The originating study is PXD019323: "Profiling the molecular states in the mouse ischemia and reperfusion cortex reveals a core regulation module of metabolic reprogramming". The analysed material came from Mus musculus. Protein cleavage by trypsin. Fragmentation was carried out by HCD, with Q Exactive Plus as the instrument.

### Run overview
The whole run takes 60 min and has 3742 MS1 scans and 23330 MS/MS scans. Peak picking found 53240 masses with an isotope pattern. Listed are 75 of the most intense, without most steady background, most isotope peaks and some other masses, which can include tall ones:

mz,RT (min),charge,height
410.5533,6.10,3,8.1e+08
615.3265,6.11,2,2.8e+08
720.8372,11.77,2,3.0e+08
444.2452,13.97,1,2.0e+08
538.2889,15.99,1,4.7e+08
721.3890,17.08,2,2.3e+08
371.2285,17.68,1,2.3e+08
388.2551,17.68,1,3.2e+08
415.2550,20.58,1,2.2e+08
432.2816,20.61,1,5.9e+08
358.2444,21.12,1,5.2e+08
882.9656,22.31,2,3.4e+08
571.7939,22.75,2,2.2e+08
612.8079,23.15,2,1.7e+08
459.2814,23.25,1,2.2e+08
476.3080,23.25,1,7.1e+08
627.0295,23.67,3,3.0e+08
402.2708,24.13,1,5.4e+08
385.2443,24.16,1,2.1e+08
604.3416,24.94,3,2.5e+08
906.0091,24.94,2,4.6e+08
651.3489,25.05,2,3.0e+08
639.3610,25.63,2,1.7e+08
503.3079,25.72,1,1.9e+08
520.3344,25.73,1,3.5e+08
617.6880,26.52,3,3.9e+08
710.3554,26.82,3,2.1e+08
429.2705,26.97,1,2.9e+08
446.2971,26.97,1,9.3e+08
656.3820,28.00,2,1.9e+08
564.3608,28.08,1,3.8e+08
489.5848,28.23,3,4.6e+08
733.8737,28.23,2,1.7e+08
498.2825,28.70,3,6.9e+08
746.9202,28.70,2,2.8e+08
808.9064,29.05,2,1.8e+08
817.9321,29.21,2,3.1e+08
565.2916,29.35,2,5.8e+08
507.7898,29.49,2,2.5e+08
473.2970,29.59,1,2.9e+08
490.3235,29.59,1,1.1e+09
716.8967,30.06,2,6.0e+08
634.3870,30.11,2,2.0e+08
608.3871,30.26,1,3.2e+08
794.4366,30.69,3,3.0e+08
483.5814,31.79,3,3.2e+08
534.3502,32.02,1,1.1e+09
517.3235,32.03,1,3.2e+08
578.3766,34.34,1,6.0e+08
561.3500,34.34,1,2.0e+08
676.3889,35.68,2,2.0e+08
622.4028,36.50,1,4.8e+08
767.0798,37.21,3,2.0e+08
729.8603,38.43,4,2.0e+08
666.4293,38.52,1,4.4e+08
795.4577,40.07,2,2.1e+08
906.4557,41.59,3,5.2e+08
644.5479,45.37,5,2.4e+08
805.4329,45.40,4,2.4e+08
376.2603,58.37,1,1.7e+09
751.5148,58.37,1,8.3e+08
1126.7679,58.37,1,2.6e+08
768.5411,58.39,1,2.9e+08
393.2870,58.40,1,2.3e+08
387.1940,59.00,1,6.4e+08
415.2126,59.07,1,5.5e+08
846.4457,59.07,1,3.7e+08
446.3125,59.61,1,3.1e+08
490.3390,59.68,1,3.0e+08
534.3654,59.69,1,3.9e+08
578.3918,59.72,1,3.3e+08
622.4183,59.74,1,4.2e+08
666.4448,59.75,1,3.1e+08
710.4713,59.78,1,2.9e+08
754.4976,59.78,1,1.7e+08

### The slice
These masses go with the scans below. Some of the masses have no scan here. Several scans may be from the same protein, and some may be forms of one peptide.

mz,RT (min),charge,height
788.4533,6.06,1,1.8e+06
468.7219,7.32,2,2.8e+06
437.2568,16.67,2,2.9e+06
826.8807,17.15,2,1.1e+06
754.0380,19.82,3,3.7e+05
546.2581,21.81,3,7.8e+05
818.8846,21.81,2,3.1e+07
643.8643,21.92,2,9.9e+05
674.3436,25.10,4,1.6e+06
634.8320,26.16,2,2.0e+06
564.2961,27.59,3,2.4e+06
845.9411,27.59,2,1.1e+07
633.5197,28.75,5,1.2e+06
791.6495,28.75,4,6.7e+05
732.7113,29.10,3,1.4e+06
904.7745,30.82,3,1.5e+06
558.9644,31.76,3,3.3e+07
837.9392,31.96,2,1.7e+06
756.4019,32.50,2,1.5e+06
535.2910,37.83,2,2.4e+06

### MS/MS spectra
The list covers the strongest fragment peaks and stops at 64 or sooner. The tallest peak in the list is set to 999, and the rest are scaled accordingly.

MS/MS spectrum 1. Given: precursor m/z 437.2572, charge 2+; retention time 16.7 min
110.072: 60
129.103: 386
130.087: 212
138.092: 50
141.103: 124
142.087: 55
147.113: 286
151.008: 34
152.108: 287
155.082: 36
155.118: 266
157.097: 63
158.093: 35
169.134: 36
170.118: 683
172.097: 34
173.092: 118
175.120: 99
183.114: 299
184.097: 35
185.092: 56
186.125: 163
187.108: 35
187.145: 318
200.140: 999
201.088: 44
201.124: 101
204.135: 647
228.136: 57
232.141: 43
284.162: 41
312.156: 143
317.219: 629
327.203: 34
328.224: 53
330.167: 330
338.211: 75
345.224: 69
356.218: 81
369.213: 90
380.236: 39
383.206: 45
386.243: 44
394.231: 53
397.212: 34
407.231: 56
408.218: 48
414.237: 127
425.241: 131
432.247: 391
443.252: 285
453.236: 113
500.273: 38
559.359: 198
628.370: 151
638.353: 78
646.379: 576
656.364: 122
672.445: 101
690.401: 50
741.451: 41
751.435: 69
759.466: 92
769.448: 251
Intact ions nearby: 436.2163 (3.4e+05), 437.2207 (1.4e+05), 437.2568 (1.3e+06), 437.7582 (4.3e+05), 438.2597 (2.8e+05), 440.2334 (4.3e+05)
Proposed sequence: NLK[hydroxyisobutyryl]DLGK, probability 90%
From: a variant or close relative of Synaptosomal-associated protein 25 (Snap25, P60879)
Matched peaks: {"129.103": "y1-18", "130.087": "y1-17", "147.113": "y1", "186.125": "y2-18", "187.108": "y2-17", "200.140": "a2", "204.135": "y2", "228.136": "b2", "317.219": "y3", "328.224": "internal LK[hydroxyisobutyryl]", "330.167": "internal K[hydroxyisobutyryl]D", "380.236": "y6(2+)", "414.237": "y4-18", "425.241": "b3-17", "432.247": "y4", "443.252": "internal LK[hydroxyisobutyryl]D", "500.273": "internal K[hydroxyisobutyryl]DLG", "628.370": "y5-18", "646.379": "y5", "741.451": "y6-18", "759.466": "y6"}

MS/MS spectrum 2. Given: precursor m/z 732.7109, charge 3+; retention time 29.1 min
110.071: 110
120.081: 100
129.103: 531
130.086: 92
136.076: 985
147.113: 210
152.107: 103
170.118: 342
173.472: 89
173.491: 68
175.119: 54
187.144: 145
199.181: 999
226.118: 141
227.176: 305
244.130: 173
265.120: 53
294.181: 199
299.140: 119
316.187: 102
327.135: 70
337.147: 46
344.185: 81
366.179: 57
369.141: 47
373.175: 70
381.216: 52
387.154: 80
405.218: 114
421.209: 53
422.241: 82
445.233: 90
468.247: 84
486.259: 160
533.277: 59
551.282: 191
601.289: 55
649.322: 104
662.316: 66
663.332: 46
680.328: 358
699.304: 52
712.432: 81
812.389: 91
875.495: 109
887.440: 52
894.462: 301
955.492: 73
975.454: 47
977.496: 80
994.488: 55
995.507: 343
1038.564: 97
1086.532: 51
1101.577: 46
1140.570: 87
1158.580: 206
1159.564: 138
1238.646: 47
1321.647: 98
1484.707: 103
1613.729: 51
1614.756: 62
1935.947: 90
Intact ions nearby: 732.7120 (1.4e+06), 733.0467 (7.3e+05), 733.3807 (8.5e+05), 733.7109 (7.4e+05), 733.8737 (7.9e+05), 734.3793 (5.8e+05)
Proposed sequence: IIIDKEYYYTK[hydroxyisobutyryl]EEQFK, probability 90%
From: COP9 signalosome complex subunit 6 (Cops6, O88545)
Matched peaks: {"120.081": "Imm-F", "129.103": "y1-18", "130.086": "y1-17", "136.076": "Imm-Y", "147.113": "y1", "199.181": "a2", "227.176": "b2", "244.130": "internal DK", "265.120": "internal YT", "294.181": "y2", "299.140": "internal YY-28", "316.187": "internal TK[hydroxyisobutyryl]", "327.135": "internal YY", "344.185": "internal K[hydroxyisobutyryl]E", "369.141": "internal EEQ-18", "373.175": "internal DKE", "387.154": "internal EEQ", "405.218": "y3-17", "421.209": "internal KEY", "422.241": "y3", "445.233": "internal TK[hydroxyisobutyryl]E", "486.259": "internal IDKE", "533.277": "y4-18", "551.282": "y4", "601.289": "internal K[hydroxyisobutyryl]EEQ", "662.316": "y5-18", "680.328": "y5", "712.432": "b6", "875.495": "b7", "894.462": "y6", "977.496": "y7-18", "995.507": "y7", "1038.564": "b8", "1140.570": "y8-18", "1158.580": "y8", "1321.647": "y9", "1484.707": "y10", "1613.729": "y11"}

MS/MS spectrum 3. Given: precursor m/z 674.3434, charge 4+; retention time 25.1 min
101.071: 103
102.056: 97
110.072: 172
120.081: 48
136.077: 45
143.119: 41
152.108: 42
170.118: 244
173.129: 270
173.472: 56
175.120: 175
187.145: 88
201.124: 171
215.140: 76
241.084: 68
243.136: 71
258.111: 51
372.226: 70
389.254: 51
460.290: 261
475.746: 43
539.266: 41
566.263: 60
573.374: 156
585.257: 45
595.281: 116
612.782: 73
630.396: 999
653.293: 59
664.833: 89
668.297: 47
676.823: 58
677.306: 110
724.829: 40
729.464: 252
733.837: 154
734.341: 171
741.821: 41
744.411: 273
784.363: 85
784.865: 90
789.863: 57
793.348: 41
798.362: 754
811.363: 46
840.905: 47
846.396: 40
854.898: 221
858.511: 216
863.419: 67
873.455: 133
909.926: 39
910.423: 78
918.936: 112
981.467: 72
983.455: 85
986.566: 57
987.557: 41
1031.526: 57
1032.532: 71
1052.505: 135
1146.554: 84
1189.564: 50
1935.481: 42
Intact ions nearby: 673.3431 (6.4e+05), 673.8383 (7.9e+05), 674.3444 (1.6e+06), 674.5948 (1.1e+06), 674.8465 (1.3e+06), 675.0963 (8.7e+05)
Proposed sequence: LEEGHSSAVAAHYNELQEVGLAK[hydroxyisobutyryl]R, probability 90%
From: mRNA cap guanine-N(7) methyltransferase (Rnmt, Q9D0L8)
Matched peaks: {"101.071": "Imm-Q", "102.056": "Imm-E", "110.072": "Imm-H", "136.077": "Imm-Y", "175.120": "y1", "215.140": "a2", "243.136": "b2", "258.111": "internal QE", "372.226": "y2-17", "389.254": "y2", "460.290": "y3", "566.263": "b5", "573.374": "y4", "595.281": "b12(2+)", "630.396": "y5", "653.293": "b6", "676.823": "b13(2+)", "724.829": "b14-18(2+)", "729.464": "y6", "733.837": "b14(2+)", "734.341": "b14(2+) 13C", "793.348": "b8-18", "798.362": "b15(2+)", "811.363": "b8", "846.396": "b16-17(2+)", "854.898": "b16(2+)", "858.511": "y7", "909.926": "b17-18(2+)", "910.423": "b9", "918.936": "b17(2+)", "981.467": "b10", "983.455": "b18(2+)", "986.566": "y8", "1052.505": "b11", "1189.564": "b12"}

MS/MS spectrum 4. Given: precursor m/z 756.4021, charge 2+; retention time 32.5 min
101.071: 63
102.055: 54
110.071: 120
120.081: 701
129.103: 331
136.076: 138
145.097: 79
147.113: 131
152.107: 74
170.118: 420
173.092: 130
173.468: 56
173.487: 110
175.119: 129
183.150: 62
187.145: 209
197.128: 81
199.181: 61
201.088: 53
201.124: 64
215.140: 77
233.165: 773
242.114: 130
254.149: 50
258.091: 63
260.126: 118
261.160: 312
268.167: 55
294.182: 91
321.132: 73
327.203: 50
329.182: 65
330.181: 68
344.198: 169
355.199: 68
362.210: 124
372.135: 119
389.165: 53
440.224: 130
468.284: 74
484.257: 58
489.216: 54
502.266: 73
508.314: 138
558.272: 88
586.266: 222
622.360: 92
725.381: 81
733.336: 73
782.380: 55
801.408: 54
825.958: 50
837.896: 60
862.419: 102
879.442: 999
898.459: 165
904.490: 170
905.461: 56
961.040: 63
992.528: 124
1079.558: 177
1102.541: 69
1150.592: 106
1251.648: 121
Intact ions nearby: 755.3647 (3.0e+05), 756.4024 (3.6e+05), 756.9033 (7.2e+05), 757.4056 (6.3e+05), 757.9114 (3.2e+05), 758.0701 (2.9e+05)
Proposed sequence: FITASLPC[Carbamidomethyl]NK[hydroxyisobutyryl]FK, probability 90%
From: Receptor-type tyrosine-protein phosphatase S (Ptprs, B0V2N1)
Matched peaks: {"120.081": "Imm-F", "129.103": "y1-18", "145.097": "internal TA-28", "147.113": "y1", "173.092": "internal TA", "187.145": "internal IT-28", "197.128": "internal IT-18", "201.124": "internal SL", "215.140": "internal IT", "233.165": "a2", "242.114": "internal TAS-18", "258.091": "internal PC[Carbamidomethyl]", "260.126": "internal TAS", "261.160": "b2", "294.182": "y2", "329.182": "internal NK[hydroxyisobutyryl]", "344.198": "b3-18", "362.210": "b3", "372.135": "internal PC[Carbamidomethyl]N", "440.224": "y6(2+)", "489.216": "internal C[Carbamidomethyl]NK[hydroxyisobutyryl]", "502.266": "b5-18", "508.314": "y3", "586.266": "internal PC[Carbamidomethyl]NK[hydroxyisobutyryl]", "622.360": "y4", "733.336": "internal PC[Carbamidomethyl]NK[hydroxyisobutyryl]F", "782.380": "y5", "862.419": "y6-17", "879.442": "y6", "992.528": "y7", "1079.558": "y8", "1150.592": "y9", "1251.648": "y10"}

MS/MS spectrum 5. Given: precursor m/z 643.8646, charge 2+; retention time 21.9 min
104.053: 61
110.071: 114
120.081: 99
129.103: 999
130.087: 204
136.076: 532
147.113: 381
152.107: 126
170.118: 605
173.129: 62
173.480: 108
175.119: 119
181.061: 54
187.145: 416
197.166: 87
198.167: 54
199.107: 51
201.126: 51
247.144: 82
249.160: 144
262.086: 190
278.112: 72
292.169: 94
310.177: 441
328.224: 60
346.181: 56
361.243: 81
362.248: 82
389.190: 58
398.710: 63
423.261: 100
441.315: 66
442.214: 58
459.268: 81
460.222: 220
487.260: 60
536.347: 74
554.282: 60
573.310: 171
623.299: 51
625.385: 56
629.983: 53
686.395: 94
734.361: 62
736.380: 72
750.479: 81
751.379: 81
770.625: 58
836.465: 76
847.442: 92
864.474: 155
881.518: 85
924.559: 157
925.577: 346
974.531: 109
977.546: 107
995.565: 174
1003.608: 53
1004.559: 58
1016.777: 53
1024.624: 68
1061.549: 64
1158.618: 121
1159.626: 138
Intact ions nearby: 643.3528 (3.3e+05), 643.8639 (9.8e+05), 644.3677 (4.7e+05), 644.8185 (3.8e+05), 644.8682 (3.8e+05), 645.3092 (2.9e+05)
Proposed sequence: KYNMK[hydroxyisobutyryl]LIYK, probability 90%
From: mRNA cap guanine-N(7) methyltransferase (Rnmt, Q9D0L8)
Matched peaks: {"104.053": "Imm-M", "129.103": "y1-18", "130.087": "y1-17", "136.076": "Imm-Y", "147.113": "y1", "292.169": "b2", "310.177": "y2", "423.261": "y3", "459.268": "internal MK[hydroxyisobutyryl]L", "460.222": "internal NMK[hydroxyisobutyryl]", "536.347": "y4", "573.310": "internal NMK[hydroxyisobutyryl]L", "734.361": "b5-17", "750.479": "y5", "751.379": "b5", "847.442": "b6-17", "864.474": "b6", "881.518": "y6", "977.546": "b7", "995.565": "y7", "1158.618": "y8", "1159.626": "y8 13C"}

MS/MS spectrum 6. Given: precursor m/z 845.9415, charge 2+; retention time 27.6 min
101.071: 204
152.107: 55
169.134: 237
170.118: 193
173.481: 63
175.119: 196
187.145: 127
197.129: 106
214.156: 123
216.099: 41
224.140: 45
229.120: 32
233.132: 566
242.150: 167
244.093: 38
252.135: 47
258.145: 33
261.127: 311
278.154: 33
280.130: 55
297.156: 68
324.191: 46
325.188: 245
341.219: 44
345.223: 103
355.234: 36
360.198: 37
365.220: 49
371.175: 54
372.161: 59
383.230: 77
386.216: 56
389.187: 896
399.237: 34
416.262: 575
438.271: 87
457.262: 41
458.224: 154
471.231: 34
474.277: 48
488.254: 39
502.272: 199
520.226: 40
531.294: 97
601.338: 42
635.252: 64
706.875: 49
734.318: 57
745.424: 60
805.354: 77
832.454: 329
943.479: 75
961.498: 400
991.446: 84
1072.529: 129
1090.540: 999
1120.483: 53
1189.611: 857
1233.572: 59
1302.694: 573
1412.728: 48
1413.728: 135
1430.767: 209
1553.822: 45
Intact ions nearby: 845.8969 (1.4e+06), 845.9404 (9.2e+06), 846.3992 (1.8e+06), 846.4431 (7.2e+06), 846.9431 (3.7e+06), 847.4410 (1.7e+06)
Proposed sequence: M[Oxidation]LQLVEESK[hydroxyisobutyryl]DAGIR, probability 90%
From: Synaptosomal-associated protein 25 (Snap25, P60879)
Matched peaks: {"101.071": "Imm-Q", "175.119": "y1", "197.129": "b2-64", "214.156": "internal LQ-28", "229.120": "internal VE", "233.132": "a2", "242.150": "internal LQ", "244.093": "internal DAG", "261.127": "b2", "325.188": "b3-64", "341.219": "internal QLV", "345.223": "y3", "355.234": "internal LQL", "371.175": "b3-18", "372.161": "b3-17", "389.187": "b3", "399.237": "y4-17", "416.262": "y4", "438.271": "b4-64", "458.224": "internal K[hydroxyisobutyryl]DAG", "474.277": "a4", "502.272": "b4", "531.294": "y5", "601.338": "b5", "706.875": "y12-18(2+)", "745.424": "y6", "832.454": "y7", "943.479": "y8-18", "961.498": "y8", "1072.529": "y9-18", "1090.540": "y9", "1189.611": "y10", "1302.694": "y11", "1413.728": "y12-17"}

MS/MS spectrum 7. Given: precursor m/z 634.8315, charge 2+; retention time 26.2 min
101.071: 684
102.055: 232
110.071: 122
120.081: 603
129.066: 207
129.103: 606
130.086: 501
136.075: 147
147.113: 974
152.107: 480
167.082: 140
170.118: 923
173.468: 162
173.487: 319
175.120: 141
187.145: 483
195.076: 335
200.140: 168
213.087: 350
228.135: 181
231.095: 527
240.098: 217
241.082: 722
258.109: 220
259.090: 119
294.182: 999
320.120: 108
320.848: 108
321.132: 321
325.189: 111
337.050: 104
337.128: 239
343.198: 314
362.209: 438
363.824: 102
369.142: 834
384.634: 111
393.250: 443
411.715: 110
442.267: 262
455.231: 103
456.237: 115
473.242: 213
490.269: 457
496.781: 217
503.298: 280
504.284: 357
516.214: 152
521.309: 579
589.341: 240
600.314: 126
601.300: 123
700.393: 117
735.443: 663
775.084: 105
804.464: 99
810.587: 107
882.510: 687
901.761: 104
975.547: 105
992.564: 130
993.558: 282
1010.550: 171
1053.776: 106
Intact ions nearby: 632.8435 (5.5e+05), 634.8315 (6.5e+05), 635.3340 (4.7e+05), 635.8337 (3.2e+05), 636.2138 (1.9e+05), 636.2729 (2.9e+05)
Proposed sequence: EEQFK[hydroxyisobutyryl]QVFK, probability 90%
From: COP9 signalosome complex subunit 6 (Cops6, O88545)
Matched peaks: {"101.071": "Imm-Q", "102.055": "a1", "120.081": "Imm-F", "129.103": "y1-18", "130.086": "y1-17", "147.113": "y1", "200.140": "internal QV-28", "228.135": "internal QV", "231.095": "a2", "240.098": "internal EQ-18", "241.082": "b2-18", "258.109": "internal EQ", "259.090": "b2", "294.182": "y2", "343.198": "internal K[hydroxyisobutyryl]Q", "362.209": "internal FK[hydroxyisobutyryl]", "369.142": "b3-18", "393.250": "y3", "442.267": "internal K[hydroxyisobutyryl]QV", "490.269": "internal QFK[hydroxyisobutyryl]", "503.298": "y4-18", "504.284": "y4-17", "516.214": "b4-18", "521.309": "y4", "735.443": "y5", "882.510": "y6"}

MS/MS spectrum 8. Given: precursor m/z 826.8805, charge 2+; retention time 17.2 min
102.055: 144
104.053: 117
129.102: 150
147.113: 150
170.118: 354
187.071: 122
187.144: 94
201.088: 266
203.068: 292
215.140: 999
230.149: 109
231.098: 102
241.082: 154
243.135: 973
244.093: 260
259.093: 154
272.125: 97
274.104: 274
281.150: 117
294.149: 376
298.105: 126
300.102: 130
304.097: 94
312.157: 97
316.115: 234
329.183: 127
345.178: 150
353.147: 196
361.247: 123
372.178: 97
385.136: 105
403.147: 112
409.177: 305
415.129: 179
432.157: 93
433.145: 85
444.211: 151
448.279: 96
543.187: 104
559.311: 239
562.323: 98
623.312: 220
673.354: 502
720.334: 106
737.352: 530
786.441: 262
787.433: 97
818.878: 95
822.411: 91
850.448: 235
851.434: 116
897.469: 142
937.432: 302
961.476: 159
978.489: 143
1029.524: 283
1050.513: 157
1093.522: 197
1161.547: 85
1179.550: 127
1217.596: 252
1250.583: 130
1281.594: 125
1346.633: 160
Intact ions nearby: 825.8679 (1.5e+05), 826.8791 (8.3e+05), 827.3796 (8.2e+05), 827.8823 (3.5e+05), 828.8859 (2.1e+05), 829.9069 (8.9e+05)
Proposed sequence: IEEGMDQINK[hydroxyisobutyryl]DM[Oxidation]K, probability 90%
From: Synaptosomal-associated protein 25 (Snap25, P60879)
Matched peaks: {"102.055": "Imm-E", "104.053": "Imm-M", "129.102": "y1-18", "147.113": "y1", "215.140": "a2", "230.149": "y2-64", "243.135": "b2", "294.149": "y2", "298.105": "internal EEG-18", "304.097": "internal GMD", "316.115": "internal EEG", "345.178": "y3-64", "372.178": "b3", "409.177": "y3", "432.157": "internal GMDQ", "444.211": "internal NK[hydroxyisobutyryl]D", "559.311": "y4-64", "623.312": "y4", "673.354": "y5-64", "737.352": "y5", "786.441": "y6-64", "961.476": "y7-17", "978.489": "y7", "1029.524": "y8-64", "1093.522": "y8", "1281.594": "y10", "1346.633": "y11-64"}

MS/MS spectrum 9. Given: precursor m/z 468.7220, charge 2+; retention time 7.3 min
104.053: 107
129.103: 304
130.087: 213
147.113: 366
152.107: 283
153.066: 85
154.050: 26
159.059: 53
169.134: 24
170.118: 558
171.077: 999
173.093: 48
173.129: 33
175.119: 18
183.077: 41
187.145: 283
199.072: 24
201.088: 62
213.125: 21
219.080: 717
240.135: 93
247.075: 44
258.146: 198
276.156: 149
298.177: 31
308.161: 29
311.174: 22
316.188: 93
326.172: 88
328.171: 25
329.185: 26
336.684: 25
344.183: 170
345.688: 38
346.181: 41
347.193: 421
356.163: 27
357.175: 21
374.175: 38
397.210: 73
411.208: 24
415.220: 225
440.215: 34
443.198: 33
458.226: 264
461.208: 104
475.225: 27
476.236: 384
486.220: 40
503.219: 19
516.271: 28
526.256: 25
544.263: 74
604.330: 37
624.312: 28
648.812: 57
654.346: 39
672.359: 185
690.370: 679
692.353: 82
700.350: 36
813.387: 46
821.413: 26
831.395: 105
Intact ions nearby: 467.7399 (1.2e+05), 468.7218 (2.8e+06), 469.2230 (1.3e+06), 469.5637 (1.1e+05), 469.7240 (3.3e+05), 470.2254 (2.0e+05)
Proposed sequence: DMK[hydroxyisobutyryl]EAEK, probability 90%
From: Synaptosomal-associated protein 25 (Snap25, P60879)
Matched peaks: {"104.053": "Imm-M", "129.103": "y1-18", "130.087": "y1-17", "147.113": "y1", "173.093": "internal EA-28", "183.077": "internal EA-18", "201.088": "internal EA", "219.080": "a2", "247.075": "b2", "258.146": "y2-18", "276.156": "y2", "316.188": "internal K[hydroxyisobutyryl]E-28", "326.172": "internal K[hydroxyisobutyryl]E-18", "329.185": "y3-18", "336.684": "y5-18(2+)", "344.183": "internal K[hydroxyisobutyryl]E", "345.688": "y5(2+)", "346.181": "internal MK[hydroxyisobutyryl]", "347.193": "y3", "397.210": "internal K[hydroxyisobutyryl]EA-18", "411.208": "y6(2+)", "415.220": "internal K[hydroxyisobutyryl]EA", "443.198": "b3-18", "458.226": "y4-18", "461.208": "b3", "475.225": "internal MK[hydroxyisobutyryl]E", "476.236": "y4", "544.263": "internal K[hydroxyisobutyryl]EAE", "672.359": "y5-18", "690.370": "y5", "821.413": "y6"}

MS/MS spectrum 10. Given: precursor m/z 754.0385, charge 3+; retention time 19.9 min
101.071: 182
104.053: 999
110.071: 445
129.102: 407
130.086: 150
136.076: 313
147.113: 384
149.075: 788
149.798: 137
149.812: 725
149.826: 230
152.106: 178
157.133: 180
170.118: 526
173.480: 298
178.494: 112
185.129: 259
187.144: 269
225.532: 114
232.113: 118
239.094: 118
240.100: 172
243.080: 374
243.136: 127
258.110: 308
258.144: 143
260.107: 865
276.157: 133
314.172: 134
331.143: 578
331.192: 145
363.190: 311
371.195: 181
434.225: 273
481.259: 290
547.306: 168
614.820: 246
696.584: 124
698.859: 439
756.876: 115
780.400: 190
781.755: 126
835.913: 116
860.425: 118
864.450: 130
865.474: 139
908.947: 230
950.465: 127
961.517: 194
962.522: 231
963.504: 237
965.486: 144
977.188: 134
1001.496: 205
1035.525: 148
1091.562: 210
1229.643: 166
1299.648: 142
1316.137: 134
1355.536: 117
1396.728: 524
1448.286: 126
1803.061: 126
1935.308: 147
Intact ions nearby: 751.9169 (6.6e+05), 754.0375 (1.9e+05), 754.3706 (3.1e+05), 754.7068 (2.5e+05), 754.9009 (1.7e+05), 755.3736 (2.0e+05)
Proposed sequence: MQALEQYPAHENSK[hydroxyisobutyryl]LASEK, probability 85%
From: mRNA cap guanine-N(7) methyltransferase (Rnmt, Q9D0L8)
Matched peaks: {"101.071": "Imm-Q", "104.053": "Imm-M", "110.071": "Imm-H", "129.102": "y1-18", "130.086": "y1-17", "136.076": "Imm-Y", "147.113": "y1", "157.133": "internal AL-28", "185.129": "internal AL", "232.113": "a2", "240.100": "internal EQ-18", "243.080": "b2-17", "243.136": "internal LE", "258.110": "internal EQ", "258.144": "y2-18", "260.107": "b2", "276.157": "y2", "314.172": "internal ALE", "331.143": "b3", "363.190": "y3", "371.195": "internal LEQ", "434.225": "y4", "547.306": "y5", "614.820": "y10(2+)", "698.859": "y12(2+)", "780.400": "y13(2+)", "835.913": "y14-17(2+)", "908.947": "y15(2+)", "962.522": "y8", "965.486": "y16(2+)", "1091.562": "y9", "1299.648": "y11", "1396.728": "y12"}

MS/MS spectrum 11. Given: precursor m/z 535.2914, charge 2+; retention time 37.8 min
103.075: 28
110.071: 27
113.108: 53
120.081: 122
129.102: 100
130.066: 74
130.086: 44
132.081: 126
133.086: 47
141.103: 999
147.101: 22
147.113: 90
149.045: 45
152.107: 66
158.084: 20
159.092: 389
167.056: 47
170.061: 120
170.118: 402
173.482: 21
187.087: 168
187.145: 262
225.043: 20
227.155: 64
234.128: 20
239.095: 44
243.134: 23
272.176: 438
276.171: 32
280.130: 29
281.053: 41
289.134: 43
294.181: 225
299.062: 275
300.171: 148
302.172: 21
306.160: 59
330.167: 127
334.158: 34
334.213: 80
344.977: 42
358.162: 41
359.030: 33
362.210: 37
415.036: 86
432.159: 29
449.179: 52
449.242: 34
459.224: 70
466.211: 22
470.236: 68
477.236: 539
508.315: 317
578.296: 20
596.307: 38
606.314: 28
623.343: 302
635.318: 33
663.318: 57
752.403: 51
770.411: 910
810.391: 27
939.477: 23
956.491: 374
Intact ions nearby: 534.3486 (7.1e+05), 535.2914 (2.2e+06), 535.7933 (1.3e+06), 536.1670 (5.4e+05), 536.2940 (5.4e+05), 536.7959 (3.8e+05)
Proposed sequence: IWFDK[hydroxyisobutyryl]FK, probability 90%
From: Elongation factor 1-delta (Eef1d, P57776)
Matched peaks: {"120.081": "Imm-F", "129.102": "y1-18", "130.086": "y1-17", "147.113": "y1", "159.092": "Imm-W", "272.176": "a2", "276.171": "y2-18", "294.181": "y2", "300.171": "b2", "302.172": "internal DK[hydroxyisobutyryl]-28", "306.160": "internal WF-28", "330.167": "internal DK[hydroxyisobutyryl]", "334.158": "internal WF", "334.213": "internal K[hydroxyisobutyryl]F-28", "362.210": "internal K[hydroxyisobutyryl]F", "470.236": "y6-17(2+)", "477.236": "internal FDK[hydroxyisobutyryl]", "508.315": "y3", "606.314": "y4-17", "623.343": "y4", "663.318": "internal WFDK[hydroxyisobutyryl]", "752.403": "y5-18", "770.411": "y5", "956.491": "y6"}

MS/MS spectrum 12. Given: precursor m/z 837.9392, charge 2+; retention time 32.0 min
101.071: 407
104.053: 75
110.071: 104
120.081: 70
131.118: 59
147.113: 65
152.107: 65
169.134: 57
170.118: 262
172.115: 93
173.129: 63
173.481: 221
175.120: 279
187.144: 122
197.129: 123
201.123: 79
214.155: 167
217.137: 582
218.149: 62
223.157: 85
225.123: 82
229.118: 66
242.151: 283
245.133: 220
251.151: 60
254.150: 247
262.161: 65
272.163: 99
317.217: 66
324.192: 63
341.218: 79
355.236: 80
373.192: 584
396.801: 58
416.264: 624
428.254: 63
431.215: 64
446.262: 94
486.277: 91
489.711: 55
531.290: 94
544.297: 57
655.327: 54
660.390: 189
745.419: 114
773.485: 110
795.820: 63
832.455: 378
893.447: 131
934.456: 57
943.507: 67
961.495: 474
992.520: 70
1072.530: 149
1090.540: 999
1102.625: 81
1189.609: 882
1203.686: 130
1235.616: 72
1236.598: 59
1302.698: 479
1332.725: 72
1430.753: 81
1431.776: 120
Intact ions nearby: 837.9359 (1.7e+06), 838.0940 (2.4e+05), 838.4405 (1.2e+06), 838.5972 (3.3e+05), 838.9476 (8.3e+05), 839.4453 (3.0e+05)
Against scan 6, this peptide measures about 16.00 Da lighter. Shared peaks include scan 6's y4, y5, y6, y7, y8, y9, y10 and y11. Shifted by that mass: scan 6's b3 to 373.192, b4 to 486.277.
Proposed sequence: MLQLVEESK[hydroxyisobutyryl]DAGIR, probability 90%
From: Synaptosomal-associated protein 25 (Snap25, P60879)
Matched peaks: {"101.071": "Imm-Q", "104.053": "Imm-M", "175.120": "y1", "201.123": "internal VE-28", "214.155": "internal LQ-28", "217.137": "a2", "229.118": "internal VE", "242.151": "internal LQ", "245.133": "b2", "341.218": "internal QLV", "355.236": "internal LQL", "373.192": "b3", "416.264": "y4", "431.215": "internal ESK[hydroxyisobutyryl]", "486.277": "b4", "531.290": "y5", "745.419": "y6", "832.455": "y7", "961.495": "y8", "1072.530": "y9-18", "1090.540": "y9", "1189.609": "y10", "1302.698": "y11", "1430.753": "y12"}

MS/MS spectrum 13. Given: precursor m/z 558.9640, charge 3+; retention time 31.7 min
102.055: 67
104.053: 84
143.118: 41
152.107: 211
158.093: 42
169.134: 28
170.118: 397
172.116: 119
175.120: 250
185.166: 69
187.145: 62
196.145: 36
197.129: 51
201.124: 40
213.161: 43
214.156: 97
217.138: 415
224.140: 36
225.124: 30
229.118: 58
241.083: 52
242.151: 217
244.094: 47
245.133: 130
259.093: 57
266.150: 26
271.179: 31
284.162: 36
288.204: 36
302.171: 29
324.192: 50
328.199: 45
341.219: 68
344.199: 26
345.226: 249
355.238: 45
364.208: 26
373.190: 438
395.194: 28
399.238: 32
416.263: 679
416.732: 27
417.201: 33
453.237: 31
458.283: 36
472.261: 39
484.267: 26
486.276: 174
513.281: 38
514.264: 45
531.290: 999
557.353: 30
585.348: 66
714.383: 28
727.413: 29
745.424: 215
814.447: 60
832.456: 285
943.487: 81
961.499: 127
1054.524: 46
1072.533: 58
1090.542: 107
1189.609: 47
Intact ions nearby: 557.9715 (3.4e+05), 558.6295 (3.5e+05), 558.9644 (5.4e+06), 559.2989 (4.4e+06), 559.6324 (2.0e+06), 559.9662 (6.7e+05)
The same neutral mass as scan 12, at another charge and at about the same time. The peaks in common include that scan's y1, y4, y5, y6, y7, y8, y9 and y10.
Proposed sequence: MLQLVEESK[hydroxyisobutyryl]DAGIR, probability 90%
From: Synaptosomal-associated protein 25 (Snap25, P60879)
Matched peaks: {"102.055": "Imm-E", "104.053": "Imm-M", "158.093": "y1-17", "175.120": "y1", "185.166": "internal LV-28", "201.124": "internal VE-28", "213.161": "internal LV", "214.156": "internal LQ-28", "217.138": "a2", "229.118": "internal VE", "241.083": "internal EE-18", "242.151": "internal LQ", "244.094": "internal DAG", "245.133": "b2", "259.093": "internal EE", "266.150": "y5(2+)", "271.179": "y2-17", "284.162": "internal SK[hydroxyisobutyryl]-18", "288.204": "y2", "302.171": "internal SK[hydroxyisobutyryl]", "328.199": "y3-17", "341.219": "internal QLV", "345.226": "y3", "355.238": "internal LQL", "364.208": "y6-18(2+)", "373.190": "b3", "399.238": "y4-17", "416.263": "y4", "416.732": "y7(2+)", "417.201": "internal SK[hydroxyisobutyryl]D", "458.283": "a4", "486.276": "b4", "513.281": "y5-18", "514.264": "y5-17", "531.290": "y5", "557.353": "a5", "585.348": "b5", "714.383": "b6", "727.413": "y6-18", "745.424": "y6", "814.447": "y7-18", "832.456": "y7", "943.487": "y8-18", "961.499": "y8", "1072.533": "y9-18", "1090.542": "y9", "1189.609": "y10"}

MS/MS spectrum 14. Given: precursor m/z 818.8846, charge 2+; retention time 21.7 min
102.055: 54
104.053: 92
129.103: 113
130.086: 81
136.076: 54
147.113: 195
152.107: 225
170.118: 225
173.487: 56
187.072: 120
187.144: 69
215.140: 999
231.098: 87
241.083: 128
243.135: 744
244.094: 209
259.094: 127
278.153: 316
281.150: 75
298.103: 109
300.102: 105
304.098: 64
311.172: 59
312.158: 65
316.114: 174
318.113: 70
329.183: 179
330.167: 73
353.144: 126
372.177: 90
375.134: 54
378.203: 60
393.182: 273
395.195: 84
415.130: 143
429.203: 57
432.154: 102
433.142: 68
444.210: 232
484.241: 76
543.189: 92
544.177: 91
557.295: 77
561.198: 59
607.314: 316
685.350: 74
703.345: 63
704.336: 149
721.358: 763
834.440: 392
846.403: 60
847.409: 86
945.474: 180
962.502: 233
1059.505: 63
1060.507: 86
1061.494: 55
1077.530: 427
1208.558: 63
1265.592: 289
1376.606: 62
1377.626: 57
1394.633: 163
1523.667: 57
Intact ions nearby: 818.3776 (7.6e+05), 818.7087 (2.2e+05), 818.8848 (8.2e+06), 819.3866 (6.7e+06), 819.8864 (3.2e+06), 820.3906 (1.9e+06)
Compared with scan 8, the neutral mass is about 15.99 Da lighter. The peaks in common include scan 8's b2, b3 and y1. Shifted by that mass: scan 8's y2 to 278.153, y3 to 393.182, y4 to 607.314, y5 to 721.358, y7 to 962.502.
Proposed sequence: IEEGMDQINK[hydroxyisobutyryl]DMK, probability 90%
From: Synaptosomal-associated protein 25 (Snap25, P60879)
Matched peaks: {"102.055": "Imm-E", "104.053": "Imm-M", "129.103": "y1-18", "130.086": "y1-17", "147.113": "y1", "187.072": "internal EG", "215.140": "a2", "231.098": "internal EE-28", "241.083": "internal EE-18", "243.135": "b2", "244.094": "internal DQ", "259.094": "internal EE", "278.153": "y2", "298.103": "internal EEG-18", "300.102": "internal EGM-18", "304.098": "internal GMD", "316.114": "internal EEG", "318.113": "internal EGM", "329.183": "internal NK[hydroxyisobutyryl]", "330.167": "internal K[hydroxyisobutyryl]D", "372.177": "b3", "375.134": "internal MDQ", "393.182": "y3", "429.203": "b4", "432.154": "internal GMDQ", "433.142": "internal EGMD", "444.210": "internal NK[hydroxyisobutyryl]D", "557.295": "internal INK[hydroxyisobutyryl]D", "607.314": "y4", "703.345": "y5-18", "704.336": "y5-17", "721.358": "y5", "834.440": "y6", "945.474": "y7-17", "962.502": "y7", "1059.505": "y8-18", "1060.507": "y8-17", "1077.530": "y8", "1208.558": "y9", "1265.592": "y10", "1376.606": "y11-18", "1394.633": "y11", "1523.667": "y12"}

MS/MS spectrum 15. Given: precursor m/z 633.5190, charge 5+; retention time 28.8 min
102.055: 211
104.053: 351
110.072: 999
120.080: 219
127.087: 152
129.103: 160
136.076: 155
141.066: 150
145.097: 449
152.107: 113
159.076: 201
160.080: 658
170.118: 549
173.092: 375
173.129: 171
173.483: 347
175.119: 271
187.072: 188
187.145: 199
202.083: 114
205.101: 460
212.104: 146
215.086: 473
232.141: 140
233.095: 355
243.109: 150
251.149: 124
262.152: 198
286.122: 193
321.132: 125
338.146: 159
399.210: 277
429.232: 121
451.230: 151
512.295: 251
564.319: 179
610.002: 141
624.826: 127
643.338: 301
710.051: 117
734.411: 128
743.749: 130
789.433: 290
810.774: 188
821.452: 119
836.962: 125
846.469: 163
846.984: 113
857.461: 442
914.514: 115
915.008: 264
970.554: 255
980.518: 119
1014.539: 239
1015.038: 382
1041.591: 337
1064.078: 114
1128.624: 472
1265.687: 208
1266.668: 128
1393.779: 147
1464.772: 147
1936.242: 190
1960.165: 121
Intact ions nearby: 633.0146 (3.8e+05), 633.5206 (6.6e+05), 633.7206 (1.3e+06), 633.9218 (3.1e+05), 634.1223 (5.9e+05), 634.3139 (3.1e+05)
Proposed sequence: MTATGSGENSTVAEHLIAQHSAIK[hydroxyisobutyryl]MLHSR, probability 90%
From: COP9 signalosome complex subunit 6 (Cops6, O88545)
Matched peaks: {"102.055": "Imm-E", "104.053": "Imm-M", "110.072": "Imm-H", "141.066": "internal TG-18", "145.097": "internal TA-28", "159.076": "internal TG", "173.092": "internal TA", "175.119": "y1", "187.072": "internal GE", "202.083": "internal NS", "205.101": "a2", "215.086": "b2-18", "233.095": "b2", "251.149": "internal HL", "262.152": "y2", "286.122": "b3-18", "338.146": "internal AEH", "399.210": "y3", "429.232": "y6(2+)", "451.230": "internal AEHL", "512.295": "y4", "564.319": "y14(3+)", "610.002": "y15(3+)", "624.826": "y10-17(2+)", "643.338": "y5", "789.433": "y13(2+)", "836.962": "y14-18(2+)", "857.461": "y6", "914.514": "y15(2+)", "970.554": "y7", "1014.539": "y17(2+)", "1015.038": "y17(2+) 13C", "1041.591": "y8", "1064.078": "y18(2+)", "1128.624": "y9", "1265.687": "y10", "1464.772": "y12"}

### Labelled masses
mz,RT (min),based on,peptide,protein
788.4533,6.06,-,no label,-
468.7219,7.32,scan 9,DMK[hydroxyisobutyryl]EAEK,Snap25
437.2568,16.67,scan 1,NLK[hydroxyisobutyryl]DLGK,a variant or close relative of Snap25
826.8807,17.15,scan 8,IEEGMDQINK[hydroxyisobutyryl]DM[Oxidation]K,Snap25
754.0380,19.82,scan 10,MQALEQYPAHENSK[hydroxyisobutyryl]LASEK,Rnmt
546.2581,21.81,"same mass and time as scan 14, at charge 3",IEEGMDQINK[hydroxyisobutyryl]DMK,Snap25
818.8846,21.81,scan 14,IEEGMDQINK[hydroxyisobutyryl]DMK,Snap25
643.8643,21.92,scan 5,KYNMK[hydroxyisobutyryl]LIYK,Rnmt
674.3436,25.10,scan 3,LEEGHSSAVAAHYNELQEVGLAK[hydroxyisobutyryl]R,Rnmt
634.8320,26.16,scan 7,EEQFK[hydroxyisobutyryl]QVFK,Cops6
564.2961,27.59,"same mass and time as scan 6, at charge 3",M[Oxidation]LQLVEESK[hydroxyisobutyryl]DAGIR,Snap25
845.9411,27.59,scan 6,M[Oxidation]LQLVEESK[hydroxyisobutyryl]DAGIR,Snap25
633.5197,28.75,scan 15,MTATGSGENSTVAEHLIAQHSAIK[hydroxyisobutyryl]MLHSR,Cops6
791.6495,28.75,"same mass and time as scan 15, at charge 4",MTATGSGENSTVAEHLIAQHSAIK[hydroxyisobutyryl]MLHSR,Cops6
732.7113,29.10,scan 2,IIIDKEYYYTK[hydroxyisobutyryl]EEQFK,Cops6
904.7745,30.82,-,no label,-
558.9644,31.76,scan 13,MLQLVEESK[hydroxyisobutyryl]DAGIR,Snap25
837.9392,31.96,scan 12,MLQLVEESK[hydroxyisobutyryl]DAGIR,Snap25
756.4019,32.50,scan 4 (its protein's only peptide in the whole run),FITASLPC[Carbamidomethyl]NK[hydroxyisobutyryl]FK,Ptprs (rests on one peptide)
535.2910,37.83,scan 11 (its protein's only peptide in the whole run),IWFDK[hydroxyisobutyryl]FK,Eef1d (rests on one peptide)

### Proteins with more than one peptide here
- Scans 1, 6, 8, 9, 12, 13 and 14: 4 peptides of Synaptosomal-associated protein 25 (Snap25, P60879) or of its close relatives.
- Scans 2, 7 and 15: 3 peptides of COP9 signalosome complex subunit 6 (Cops6, O88545). These scans cover residues 95-114 and 203-231 of its 324 residues.
- Scans 3, 5 and 10: 3 peptides of mRNA cap guanine-N(7) methyltransferase (Rnmt, Q9D0L8). These scans cover residues 130-153, 373-381 and 404-422 of its 465 residues.